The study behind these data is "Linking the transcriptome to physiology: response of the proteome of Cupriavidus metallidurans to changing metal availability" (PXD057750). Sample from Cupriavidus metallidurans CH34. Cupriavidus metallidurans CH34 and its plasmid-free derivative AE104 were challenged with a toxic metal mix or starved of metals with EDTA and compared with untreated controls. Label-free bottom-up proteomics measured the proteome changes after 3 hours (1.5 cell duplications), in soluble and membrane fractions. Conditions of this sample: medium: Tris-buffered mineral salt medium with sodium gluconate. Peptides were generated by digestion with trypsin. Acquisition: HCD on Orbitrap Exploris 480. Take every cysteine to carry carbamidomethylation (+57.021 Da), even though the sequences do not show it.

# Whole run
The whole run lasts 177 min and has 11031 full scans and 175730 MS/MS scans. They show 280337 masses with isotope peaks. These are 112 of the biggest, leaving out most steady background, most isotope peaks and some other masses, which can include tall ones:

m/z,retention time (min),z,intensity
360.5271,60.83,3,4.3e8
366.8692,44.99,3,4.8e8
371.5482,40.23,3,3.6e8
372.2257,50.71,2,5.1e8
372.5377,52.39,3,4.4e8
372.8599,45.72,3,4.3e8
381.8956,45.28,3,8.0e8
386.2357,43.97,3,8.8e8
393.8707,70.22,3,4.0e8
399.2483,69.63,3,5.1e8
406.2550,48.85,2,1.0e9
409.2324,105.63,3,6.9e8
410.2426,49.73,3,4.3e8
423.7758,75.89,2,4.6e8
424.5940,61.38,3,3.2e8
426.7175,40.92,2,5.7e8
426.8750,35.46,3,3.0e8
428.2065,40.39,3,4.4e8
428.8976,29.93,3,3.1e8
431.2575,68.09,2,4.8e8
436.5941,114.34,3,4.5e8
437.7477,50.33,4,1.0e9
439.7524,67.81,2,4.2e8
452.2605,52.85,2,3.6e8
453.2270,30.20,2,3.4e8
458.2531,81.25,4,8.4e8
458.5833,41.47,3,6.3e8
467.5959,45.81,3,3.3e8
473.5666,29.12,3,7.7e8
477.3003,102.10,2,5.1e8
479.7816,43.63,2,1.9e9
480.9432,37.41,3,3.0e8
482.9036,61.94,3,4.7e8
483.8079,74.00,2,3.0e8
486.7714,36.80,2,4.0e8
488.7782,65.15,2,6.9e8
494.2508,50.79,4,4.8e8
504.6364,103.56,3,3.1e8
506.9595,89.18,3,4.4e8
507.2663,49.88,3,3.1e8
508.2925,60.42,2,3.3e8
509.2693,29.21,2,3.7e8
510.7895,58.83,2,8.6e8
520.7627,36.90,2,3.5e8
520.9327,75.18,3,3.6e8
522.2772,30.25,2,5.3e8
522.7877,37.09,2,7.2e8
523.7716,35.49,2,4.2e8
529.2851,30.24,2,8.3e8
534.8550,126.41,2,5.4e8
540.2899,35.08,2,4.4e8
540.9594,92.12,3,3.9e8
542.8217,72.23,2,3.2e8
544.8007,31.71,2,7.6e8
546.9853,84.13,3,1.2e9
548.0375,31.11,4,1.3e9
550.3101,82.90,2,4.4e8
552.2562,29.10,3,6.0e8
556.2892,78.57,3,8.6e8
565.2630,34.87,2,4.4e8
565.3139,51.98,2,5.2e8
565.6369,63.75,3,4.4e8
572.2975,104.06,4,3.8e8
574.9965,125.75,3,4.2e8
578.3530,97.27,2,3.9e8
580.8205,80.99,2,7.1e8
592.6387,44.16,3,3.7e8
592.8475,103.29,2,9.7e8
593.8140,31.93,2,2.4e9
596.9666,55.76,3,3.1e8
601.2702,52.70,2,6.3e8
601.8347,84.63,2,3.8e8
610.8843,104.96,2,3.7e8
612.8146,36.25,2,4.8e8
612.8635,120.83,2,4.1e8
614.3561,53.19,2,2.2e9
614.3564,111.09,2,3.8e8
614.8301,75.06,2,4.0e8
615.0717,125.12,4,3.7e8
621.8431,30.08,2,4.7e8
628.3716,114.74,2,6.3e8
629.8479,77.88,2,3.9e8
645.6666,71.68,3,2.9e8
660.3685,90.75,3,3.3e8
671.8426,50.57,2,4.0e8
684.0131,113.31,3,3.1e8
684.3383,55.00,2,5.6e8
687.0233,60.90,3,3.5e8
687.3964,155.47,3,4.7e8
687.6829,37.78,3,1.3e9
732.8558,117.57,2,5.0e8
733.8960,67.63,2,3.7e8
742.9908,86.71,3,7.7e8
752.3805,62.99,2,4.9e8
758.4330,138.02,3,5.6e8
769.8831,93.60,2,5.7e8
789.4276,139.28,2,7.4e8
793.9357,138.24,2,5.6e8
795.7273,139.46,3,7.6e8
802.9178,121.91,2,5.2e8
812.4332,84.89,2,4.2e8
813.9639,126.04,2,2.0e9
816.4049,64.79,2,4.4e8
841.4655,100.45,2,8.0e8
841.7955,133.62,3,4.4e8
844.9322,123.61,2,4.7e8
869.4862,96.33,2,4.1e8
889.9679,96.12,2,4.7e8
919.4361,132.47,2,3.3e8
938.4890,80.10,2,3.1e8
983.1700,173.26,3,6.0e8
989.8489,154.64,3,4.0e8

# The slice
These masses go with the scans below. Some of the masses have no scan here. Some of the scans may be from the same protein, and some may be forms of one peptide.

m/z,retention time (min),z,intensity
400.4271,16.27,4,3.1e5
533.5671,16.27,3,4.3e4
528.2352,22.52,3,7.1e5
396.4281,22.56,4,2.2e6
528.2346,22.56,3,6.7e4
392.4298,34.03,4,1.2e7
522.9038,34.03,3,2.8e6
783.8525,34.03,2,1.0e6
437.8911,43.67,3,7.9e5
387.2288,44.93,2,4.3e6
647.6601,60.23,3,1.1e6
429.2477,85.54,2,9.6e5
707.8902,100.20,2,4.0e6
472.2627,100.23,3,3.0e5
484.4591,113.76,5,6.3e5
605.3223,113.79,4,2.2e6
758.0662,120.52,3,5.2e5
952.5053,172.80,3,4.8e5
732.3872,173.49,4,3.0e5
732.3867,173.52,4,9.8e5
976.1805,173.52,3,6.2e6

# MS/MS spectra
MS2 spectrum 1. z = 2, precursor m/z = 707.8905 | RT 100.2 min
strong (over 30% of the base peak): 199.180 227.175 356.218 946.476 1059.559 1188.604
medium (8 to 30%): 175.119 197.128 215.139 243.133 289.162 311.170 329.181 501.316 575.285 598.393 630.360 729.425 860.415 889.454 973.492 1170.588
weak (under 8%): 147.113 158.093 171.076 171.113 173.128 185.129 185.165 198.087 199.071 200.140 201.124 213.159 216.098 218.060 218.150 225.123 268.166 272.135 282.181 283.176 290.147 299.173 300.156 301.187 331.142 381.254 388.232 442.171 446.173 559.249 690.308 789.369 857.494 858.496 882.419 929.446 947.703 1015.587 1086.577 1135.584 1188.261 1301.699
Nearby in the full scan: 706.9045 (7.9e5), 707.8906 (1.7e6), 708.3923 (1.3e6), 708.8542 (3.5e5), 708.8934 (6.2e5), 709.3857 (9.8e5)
ID: LIEIGCVELVNR, probability 0.99
Protein: DNA polymerase III subunit epsilon (dnaQ, Q1LL88)
Ion assignments: y(1)-NH3 at 158.093, internal-IG at 171.113, y(1) at 175.119, internal-LV-CO at 185.165, a(2) at 199.180, internal-LV at 213.159, internal-IE-CO at 215.139, internal-GC at 218.060, internal-IE-H2O at 225.123, b(2) at 227.175, internal-IE at 243.133, y(2)-NH3 at 272.135, y(2) at 289.162, internal-EIG at 300.156, internal-IGC at 331.142, b(3) at 356.218, y(3) at 388.232, internal-GCVE at 446.173, y(4) at 501.316, y(5) at 630.360, y(6) at 729.425, y(7) at 889.454, y(8)-NH3 at 929.446, y(8) at 946.476, y(9) at 1059.559, y(10)-H2O at 1170.588, y(10) at 1188.604, y(11) at 1301.699
Another precursor seems to contribute: GASLIIAVDGIDDR, charge 2, m/z 707.88; its peaks: b(3) at 216.098, y(2) at 290.147, b(4) at 329.181, y(6) at 690.308, y(7) at 789.369, y(8) at 860.415, y(9) at 973.492, y(10) at 1086.577

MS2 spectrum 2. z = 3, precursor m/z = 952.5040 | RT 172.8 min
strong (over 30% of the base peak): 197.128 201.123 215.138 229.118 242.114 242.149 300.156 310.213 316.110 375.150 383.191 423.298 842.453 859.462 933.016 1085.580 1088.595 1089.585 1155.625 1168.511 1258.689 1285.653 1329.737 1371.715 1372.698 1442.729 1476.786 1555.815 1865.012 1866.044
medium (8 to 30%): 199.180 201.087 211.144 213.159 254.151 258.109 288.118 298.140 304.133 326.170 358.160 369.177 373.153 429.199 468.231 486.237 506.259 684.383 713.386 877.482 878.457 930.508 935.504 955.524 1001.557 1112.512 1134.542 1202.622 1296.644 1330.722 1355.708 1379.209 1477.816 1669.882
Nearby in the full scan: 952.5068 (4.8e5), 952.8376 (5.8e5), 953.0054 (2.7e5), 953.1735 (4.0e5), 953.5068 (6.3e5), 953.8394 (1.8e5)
ID: STADLSAMTLPVLLASEAEISAHMGVLK, probability 0.90
Protein: DNA polymerase III subunit epsilon (dnaQ, Q1LL88)
Ion assignments: b(3)-H2O at 242.114, internal-TAD at 288.118, internal-ADL at 300.156, internal-AMT at 304.133, internal-LPV at 310.213, b(4) at 375.150, internal-LPVL at 423.298, y(6) at 684.383, y(8) at 842.453, y(18)^2 at 933.016, y(9) at 955.524, y(11) at 1155.625, y(13) at 1371.715, y(14) at 1442.729, y(15) at 1555.815, y(18) at 1865.012

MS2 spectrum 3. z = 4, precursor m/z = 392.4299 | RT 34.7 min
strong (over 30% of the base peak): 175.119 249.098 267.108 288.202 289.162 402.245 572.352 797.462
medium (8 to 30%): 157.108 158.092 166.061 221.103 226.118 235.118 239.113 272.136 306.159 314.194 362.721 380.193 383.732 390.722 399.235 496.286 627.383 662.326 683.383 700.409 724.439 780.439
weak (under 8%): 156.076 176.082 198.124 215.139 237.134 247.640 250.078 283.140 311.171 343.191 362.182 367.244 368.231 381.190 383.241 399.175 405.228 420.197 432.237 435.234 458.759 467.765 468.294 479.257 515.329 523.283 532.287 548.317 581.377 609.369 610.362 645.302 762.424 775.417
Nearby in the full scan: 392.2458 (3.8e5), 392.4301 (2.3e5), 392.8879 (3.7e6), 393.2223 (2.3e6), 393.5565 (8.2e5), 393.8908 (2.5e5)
ID: VCHPHPSMSEVMR, probability 0.90
Protein: Dihydrolipoyl dehydrogenase (odhL, Q1LLP9)
Ion assignments: y(1)-H2O at 157.108, y(1)-NH3 at 158.092, y(1) at 175.119, y(2) at 306.159, b(7)-H2O^2 at 399.175, y(3) at 405.228, y(7)^2 at 420.197, y(11)-H2O^2 at 645.302
Another precursor seems to contribute: IEHPQGLINR, charge 3, m/z 392.89; its peaks: y(2) at 289.162, b(3) at 380.193, y(3) at 402.245, y(4) at 515.329, y(5) at 572.352, b(6) at 662.326, y(6) at 700.409, y(7) at 797.462

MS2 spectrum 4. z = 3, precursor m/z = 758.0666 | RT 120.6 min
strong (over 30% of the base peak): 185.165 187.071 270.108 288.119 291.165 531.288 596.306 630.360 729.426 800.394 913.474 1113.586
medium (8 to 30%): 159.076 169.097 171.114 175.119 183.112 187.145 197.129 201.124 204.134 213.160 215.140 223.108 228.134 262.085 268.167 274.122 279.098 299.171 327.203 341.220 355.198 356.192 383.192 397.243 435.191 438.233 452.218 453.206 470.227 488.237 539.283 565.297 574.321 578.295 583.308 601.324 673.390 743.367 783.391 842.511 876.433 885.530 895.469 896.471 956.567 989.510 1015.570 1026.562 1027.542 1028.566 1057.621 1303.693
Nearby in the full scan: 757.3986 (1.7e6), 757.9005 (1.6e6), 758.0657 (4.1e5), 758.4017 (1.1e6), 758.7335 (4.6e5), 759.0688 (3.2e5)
ID: APVATVEDLANYDAIVVGTPTR, probability 0.90
Protein: NAD(P)H dehydrogenase (quinone) (Rmet_4096, Q1LFW3)
Ion assignments: b(2) at 169.097, y(1) at 175.119, b(3) at 268.167, y(3)-NH3 at 356.192, y(5) at 531.288, y(6) at 630.360, y(7) at 729.426, b(8) at 783.391, y(8) at 842.511, b(9) at 896.471, y(10) at 1028.566

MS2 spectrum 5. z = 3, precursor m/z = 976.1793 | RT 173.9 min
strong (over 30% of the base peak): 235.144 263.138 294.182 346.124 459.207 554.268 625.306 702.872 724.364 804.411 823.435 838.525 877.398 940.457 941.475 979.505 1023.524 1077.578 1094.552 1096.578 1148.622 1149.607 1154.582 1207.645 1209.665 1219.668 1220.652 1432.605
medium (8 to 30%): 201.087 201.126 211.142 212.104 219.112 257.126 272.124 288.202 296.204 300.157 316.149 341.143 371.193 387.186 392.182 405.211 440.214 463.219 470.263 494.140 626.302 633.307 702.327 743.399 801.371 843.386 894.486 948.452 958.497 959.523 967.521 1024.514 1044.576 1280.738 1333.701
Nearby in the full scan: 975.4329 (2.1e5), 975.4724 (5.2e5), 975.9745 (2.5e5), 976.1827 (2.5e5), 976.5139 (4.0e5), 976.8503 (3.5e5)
ID: TDEILGVHIVAANASDLIAEAVVAMEFK, probability 0.99
Protein: Dihydrolipoyl dehydrogenase (odhL, Q1LLP9)
Ion assignments: internal-AE at 201.087, internal-AAN at 257.126, internal-AEA at 272.124, y(2) at 294.182, internal-EAV at 300.157, internal-SDL at 316.149, b(3) at 346.124, internal-AEAV at 371.193, internal-ASDL at 387.186, y(3)-H2O at 405.211, b(4) at 459.207, y(4) at 554.268, y(5) at 625.306, b(14)^2 at 702.872, y(6) at 724.364, y(7) at 823.435, y(8) at 894.486, y(9) at 1023.524, b(10) at 1077.578, y(10) at 1094.552, b(11) at 1148.622, y(22)^2 at 1149.607, y(11) at 1207.645, b(12) at 1219.668, b(13) at 1333.701

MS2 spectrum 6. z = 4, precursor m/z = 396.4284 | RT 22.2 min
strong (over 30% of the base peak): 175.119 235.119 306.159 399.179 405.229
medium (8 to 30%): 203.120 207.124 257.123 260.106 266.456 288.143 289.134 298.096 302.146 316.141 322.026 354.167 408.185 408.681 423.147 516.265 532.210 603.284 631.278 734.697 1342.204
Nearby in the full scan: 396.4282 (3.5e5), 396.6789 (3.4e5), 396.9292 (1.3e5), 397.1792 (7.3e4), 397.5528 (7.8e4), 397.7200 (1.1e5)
Against scan 3, this peptide measures about 15.99 Da heavier. The peaks in common include that scan's y(1), y(2) and y(3).
ID: VCHPHPSM[Oxidation]SEVMR, probability 0.99
Protein: Dihydrolipoyl dehydrogenase (odhL, Q1LLP9)
Ion assignments: y(1) at 175.119, y(3)^2 at 203.120, internal-HP-CO at 207.124, internal-HP at 235.119, b(2) at 260.106, y(2)-NH3 at 289.134, internal-CH at 298.096, y(5)-H2O^2 at 302.146, y(2) at 306.159, b(5)^2 at 316.141, b(7)-H2O^2 at 399.179, y(3) at 405.229, b(7)^2 at 408.185, y(4)-H2O at 516.265, internal-CHPH at 532.210, a(5) at 603.284, b(5) at 631.278

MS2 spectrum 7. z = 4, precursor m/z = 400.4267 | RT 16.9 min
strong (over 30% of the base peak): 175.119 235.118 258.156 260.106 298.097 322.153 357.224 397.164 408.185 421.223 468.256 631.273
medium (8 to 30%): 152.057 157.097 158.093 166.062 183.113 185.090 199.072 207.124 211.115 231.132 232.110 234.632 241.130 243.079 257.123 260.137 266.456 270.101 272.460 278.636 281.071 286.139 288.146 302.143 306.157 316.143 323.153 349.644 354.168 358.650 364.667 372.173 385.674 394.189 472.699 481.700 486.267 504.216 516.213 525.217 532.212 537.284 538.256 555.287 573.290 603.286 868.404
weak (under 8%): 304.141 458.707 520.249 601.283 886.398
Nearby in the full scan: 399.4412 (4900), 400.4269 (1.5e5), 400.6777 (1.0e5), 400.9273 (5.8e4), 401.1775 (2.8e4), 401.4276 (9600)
Against scan 6, the neutral mass is about 15.99 Da heavier. The peaks in common include scan 6's b(2), b(5), b(5)^2, b(7)^2 and y(1). Moved by the same mass, divided by the ion's charge: that scan's y(2) to 322.153, y(3) to 421.223, y(3)^2 to 211.115.
ID: VCHPHPSM[Oxidation]SEVM[Oxidation]R, probability 0.99
Protein: Dihydrolipoyl dehydrogenase (odhL, Q1LLP9)
Ion assignments: y(1)-NH3 at 158.093, y(1) at 175.119, y(3)^2 at 211.115, a(2) at 232.110, y(2)-CH4SO at 258.156, b(2) at 260.106, b(7)^3 at 272.460, y(2)-H2O at 304.141, b(5)^2 at 316.143, y(2) at 322.153, y(3)-CH4SO at 357.224, b(6)^2 at 364.667, b(3) at 397.164, b(7)^2 at 408.185, y(3) at 421.223, b(8)-H2O^2 at 472.699, b(8)^2 at 481.700, y(4)-CH4SO at 486.267, b(9)-H2O^2 at 516.213, b(9)^2 at 525.217, b(5) at 631.273

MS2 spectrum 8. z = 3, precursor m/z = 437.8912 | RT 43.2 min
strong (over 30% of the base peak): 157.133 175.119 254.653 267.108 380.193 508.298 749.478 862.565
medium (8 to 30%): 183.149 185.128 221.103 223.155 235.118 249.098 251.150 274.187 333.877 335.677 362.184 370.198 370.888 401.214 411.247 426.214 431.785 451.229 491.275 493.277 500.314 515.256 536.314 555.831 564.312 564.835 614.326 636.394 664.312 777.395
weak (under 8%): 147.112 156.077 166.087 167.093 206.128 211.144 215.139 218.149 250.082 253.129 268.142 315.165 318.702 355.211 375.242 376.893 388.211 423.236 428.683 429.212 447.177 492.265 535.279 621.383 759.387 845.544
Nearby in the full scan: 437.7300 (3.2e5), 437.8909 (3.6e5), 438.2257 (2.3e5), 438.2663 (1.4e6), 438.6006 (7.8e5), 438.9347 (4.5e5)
ID: HLHFYVNPER, probability 0.99
Protein: DNA polymerase III subunit epsilon (dnaQ, Q1LL88)
Ion assignments: y(1) at 175.119, a(2) at 223.155, b(2) at 251.150, b(4)^2 at 268.142, b(3)-H2O at 370.198, y(6)-H2O^2 at 380.193, b(3) at 388.211, y(3) at 401.214, y(4) at 515.256, b(4) at 535.279, y(5) at 614.326, y(6)-H2O at 759.387, y(6) at 777.395

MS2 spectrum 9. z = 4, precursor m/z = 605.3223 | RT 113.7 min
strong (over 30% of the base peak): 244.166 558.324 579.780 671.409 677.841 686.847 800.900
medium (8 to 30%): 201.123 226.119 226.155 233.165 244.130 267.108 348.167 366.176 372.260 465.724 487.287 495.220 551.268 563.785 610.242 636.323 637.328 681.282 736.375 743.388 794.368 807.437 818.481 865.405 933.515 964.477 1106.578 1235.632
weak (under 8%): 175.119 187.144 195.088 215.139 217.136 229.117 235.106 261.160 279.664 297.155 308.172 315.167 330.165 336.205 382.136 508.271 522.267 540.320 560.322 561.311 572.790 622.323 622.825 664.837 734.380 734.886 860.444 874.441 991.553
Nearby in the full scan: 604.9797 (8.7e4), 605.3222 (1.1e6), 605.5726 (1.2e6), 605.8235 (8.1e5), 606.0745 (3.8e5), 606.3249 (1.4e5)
ID: DIHEDAIAVHGITLDFLADKPK, probability 0.99
Protein: DNA polymerase III subunit epsilon (dnaQ, Q1LL88)
Ion assignments: internal-IT-CO at 187.144, internal-HG at 195.088, a(2) at 201.123, internal-IT at 215.139, y(2)-H2O at 226.155, b(2) at 229.117, internal-FL-CO at 233.165, internal-DK at 244.130, y(2) at 244.166, internal-FL at 261.160, internal-HE at 267.108, y(5)^2 at 279.664, internal-AVH at 308.172, internal-ADK at 315.167, internal-TLD at 330.165, y(6)^2 at 336.205, b(3)-H2O at 348.167, b(3) at 366.176, y(3) at 372.260, internal-HED at 382.136, y(4) at 487.287, b(4) at 495.220, y(5)-H2O at 540.320, b(10)^2 at 551.268, y(5) at 558.324, b(11)^2 at 579.780, b(5) at 610.242, b(12)^2 at 636.323, y(6) at 671.409, b(13)-H2O^2 at 677.841, b(6) at 681.282, b(13)^2 at 686.847, b(14)-H2O^2 at 734.380, b(14)-H2O^2+i at 734.886, b(14)^2 at 743.388, b(7) at 794.368, b(15)^2 at 800.900, y(7) at 818.481, b(8) at 865.405, b(16)^2 at 874.441, b(9) at 964.477

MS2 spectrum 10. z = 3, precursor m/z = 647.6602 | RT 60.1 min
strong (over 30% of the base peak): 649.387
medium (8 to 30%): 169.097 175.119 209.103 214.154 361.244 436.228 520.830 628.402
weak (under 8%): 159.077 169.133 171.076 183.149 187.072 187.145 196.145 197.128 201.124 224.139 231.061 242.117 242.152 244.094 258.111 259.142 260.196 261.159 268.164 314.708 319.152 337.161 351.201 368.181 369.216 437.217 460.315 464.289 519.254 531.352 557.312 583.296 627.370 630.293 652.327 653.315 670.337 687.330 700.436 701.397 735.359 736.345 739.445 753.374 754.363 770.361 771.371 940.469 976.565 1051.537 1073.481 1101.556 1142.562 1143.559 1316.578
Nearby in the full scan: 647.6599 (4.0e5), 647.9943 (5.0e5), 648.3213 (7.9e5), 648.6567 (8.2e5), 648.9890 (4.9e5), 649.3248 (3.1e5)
ID: QIVLDTETTGLNHATGDR, probability 0.75; else something else, probability 0.25
Protein: DNA polymerase III subunit epsilon (dnaQ, Q1LL88), if the peptide is right
Ion assignments: y(1) at 175.119, a(2) at 214.154, b(2)-H2O at 224.139, b(2) at 242.152, y(5) at 519.254, y(7) at 770.361, y(9) at 940.469, y(11) at 1142.562, y(11)+i at 1143.559

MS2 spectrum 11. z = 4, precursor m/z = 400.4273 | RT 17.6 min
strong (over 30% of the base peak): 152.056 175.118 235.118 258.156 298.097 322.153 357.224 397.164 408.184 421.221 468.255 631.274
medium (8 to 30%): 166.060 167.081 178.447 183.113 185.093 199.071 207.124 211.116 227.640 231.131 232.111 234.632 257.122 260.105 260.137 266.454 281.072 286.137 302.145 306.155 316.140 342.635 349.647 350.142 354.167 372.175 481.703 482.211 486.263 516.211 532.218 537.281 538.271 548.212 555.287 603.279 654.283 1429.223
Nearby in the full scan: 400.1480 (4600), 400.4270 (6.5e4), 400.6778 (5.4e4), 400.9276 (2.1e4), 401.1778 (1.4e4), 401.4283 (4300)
Same precursor as scan 7. The peaks in common include that scan's b(5), b(5)^2, b(7)^2, b(8)^2, y(1), y(2), y(3) and y(3)^2.
ID: VCHPHPSM[Oxidation]SEVM[Oxidation]R, probability 0.99
Protein: Dihydrolipoyl dehydrogenase (odhL, Q1LLP9)
Ion assignments: y(1) at 175.118, y(3)^2 at 211.116, a(2) at 232.111, y(2)-CH4SO at 258.156, b(2) at 260.105, b(5)^2 at 316.140, y(2) at 322.153, y(3)-CH4SO at 357.224, internal-HPH at 372.175, b(3) at 397.164, b(7)^2 at 408.184, y(3) at 421.221, b(8)^2 at 481.703, y(4)-CH4SO at 486.263, b(9)-H2O^2 at 516.211, a(5) at 603.279, b(5) at 631.274

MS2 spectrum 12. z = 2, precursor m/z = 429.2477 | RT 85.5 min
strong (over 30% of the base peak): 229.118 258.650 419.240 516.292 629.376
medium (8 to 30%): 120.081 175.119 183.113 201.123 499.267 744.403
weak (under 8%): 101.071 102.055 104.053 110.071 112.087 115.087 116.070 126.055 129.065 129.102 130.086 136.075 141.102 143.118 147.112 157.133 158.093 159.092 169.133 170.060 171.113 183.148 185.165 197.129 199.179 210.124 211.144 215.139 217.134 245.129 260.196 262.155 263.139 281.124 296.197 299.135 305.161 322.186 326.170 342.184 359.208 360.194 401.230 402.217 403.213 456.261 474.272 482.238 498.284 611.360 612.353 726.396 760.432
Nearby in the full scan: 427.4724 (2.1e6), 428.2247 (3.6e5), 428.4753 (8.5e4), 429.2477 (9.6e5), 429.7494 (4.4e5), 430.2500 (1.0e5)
ID: LDLPPFR, probability 0.95
Protein: DNA polymerase III subunit epsilon (dnaQ, Q1LL88)
Ion assignments: imm(R-NH3) at 112.087, imm(F) at 120.081, y(1)-NH3 at 158.093, y(1) at 175.119, internal-LP-CO at 183.148, a(2) at 201.123, internal-LP at 211.144, internal-PF-CO at 217.134, b(2) at 229.118, internal-PF at 245.129, y(4)^2 at 258.650, y(2)-NH3 at 305.161, y(2) at 322.186, internal-DLP at 326.170, y(3)-H2O at 401.230, y(3)-NH3 at 402.217, y(3) at 419.240, y(4)-H2O at 498.284, y(4)-NH3 at 499.267, y(4) at 516.292, y(5)-NH3 at 612.353, y(5) at 629.376, y(6)-H2O at 726.396, y(6) at 744.403

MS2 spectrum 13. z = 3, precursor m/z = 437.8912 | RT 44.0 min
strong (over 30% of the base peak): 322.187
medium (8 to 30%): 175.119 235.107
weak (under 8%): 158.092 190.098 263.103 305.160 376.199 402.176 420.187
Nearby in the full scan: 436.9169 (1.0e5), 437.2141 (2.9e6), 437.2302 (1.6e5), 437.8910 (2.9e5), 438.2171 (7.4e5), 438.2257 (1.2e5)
ID: HLHFYVNPER, probability 0.60; else something else, probability 0.40
Protein: DNA polymerase III subunit epsilon (dnaQ, Q1LL88), if the peptide is right
Ion assignments: y(1)-NH3 at 158.092, y(1) at 175.119

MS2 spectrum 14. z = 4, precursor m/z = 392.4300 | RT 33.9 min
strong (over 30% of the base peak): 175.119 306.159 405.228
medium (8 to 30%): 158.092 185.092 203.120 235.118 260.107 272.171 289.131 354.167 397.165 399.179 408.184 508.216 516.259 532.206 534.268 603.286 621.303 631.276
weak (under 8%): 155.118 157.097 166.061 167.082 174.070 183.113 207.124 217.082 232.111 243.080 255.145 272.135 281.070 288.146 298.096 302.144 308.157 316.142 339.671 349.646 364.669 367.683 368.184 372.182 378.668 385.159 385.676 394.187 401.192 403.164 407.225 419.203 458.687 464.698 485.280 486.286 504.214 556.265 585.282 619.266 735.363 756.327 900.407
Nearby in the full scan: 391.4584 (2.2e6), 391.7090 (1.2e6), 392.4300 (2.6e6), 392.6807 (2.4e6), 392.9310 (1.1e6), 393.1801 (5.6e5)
The same precursor as scan 3. Shared peaks include that scan's y(1), y(2) and y(3).
ID: VCHPHPSMSEVMR, probability 0.99
Protein: Dihydrolipoyl dehydrogenase (odhL, Q1LLP9)
Ion assignments: internal-PS-CO at 157.097, y(1)-NH3 at 158.092, internal-PS-H2O at 167.082, y(1) at 175.119, internal-PS at 185.092, y(3)^2 at 203.120, internal-HP-CO at 207.124, internal-SE at 217.082, a(2) at 232.111, internal-HP at 235.118, b(2) at 260.107, y(2)-NH3 at 289.131, internal-CH at 298.096, y(2) at 306.159, b(5)^2 at 316.142, b(6)^2 at 364.669, b(3) at 397.165, b(7)-H2O^2 at 399.179, internal-PSMS at 403.164, y(3) at 405.228, b(7)^2 at 408.184, internal-PHPS at 419.203, b(8)-H2O^2 at 464.698, b(9)-H2O^2 at 508.216, y(4)-H2O at 516.259, internal-CHPH at 532.206, y(4) at 534.268, y(5)-H2O at 603.286, y(5) at 621.303, b(5) at 631.276

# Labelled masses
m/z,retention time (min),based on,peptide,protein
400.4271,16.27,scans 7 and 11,VCHPHPSM[Oxidation]SEVM[Oxidation]R,odhL
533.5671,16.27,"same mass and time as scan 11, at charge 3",VCHPHPSM[Oxidation]SEVM[Oxidation]R,odhL
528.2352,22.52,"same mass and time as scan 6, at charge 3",VCHPHPSM[Oxidation]SEVMR,odhL
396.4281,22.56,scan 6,VCHPHPSM[Oxidation]SEVMR,odhL
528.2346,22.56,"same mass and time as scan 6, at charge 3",VCHPHPSM[Oxidation]SEVMR,odhL
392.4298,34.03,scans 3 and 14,VCHPHPSMSEVMR,odhL
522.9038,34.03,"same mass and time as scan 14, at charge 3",VCHPHPSMSEVMR,odhL
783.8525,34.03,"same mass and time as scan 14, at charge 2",VCHPHPSMSEVMR,odhL
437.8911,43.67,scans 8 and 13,HLHFYVNPER,dnaQ
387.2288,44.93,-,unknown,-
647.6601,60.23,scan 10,QIVLDTETTGLNHATGDR (uncertain),"dnaQ, if the peptide is right"
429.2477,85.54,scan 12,LDLPPFR,dnaQ
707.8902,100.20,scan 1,LIEIGCVELVNR,dnaQ
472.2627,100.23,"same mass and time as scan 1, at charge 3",LIEIGCVELVNR,dnaQ
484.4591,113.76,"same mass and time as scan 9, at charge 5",DIHEDAIAVHGITLDFLADKPK,dnaQ
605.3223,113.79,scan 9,DIHEDAIAVHGITLDFLADKPK,dnaQ
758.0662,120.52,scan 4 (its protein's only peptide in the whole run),APVATVEDLANYDAIVVGTPTR,Rmet_4096 (rests on one peptide)
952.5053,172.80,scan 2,STADLSAMTLPVLLASEAEISAHMGVLK,dnaQ
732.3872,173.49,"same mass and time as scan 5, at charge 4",TDEILGVHIVAANASDLIAEAVVAMEFK,odhL
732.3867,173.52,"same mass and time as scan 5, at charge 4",TDEILGVHIVAANASDLIAEAVVAMEFK,odhL
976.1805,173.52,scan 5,TDEILGVHIVAANASDLIAEAVVAMEFK,odhL

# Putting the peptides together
- Scans 1, 2, 8, 9 and 12: 5 peptides of DNA polymerase III subunit epsilon (dnaQ, Q1LL88). These scans cover residues 21-32, 38-69, 105-111 and 191-218 of its 241 residues. Scans 10 and 13 may belong here too.
- Scans 3, 5, 6, 7, 11 and 14: 2 peptides of Dihydrolipoyl dehydrogenase (odhL, Q1LLP9). These scans cover residues 413-440 and 449-461 of its 474 residues.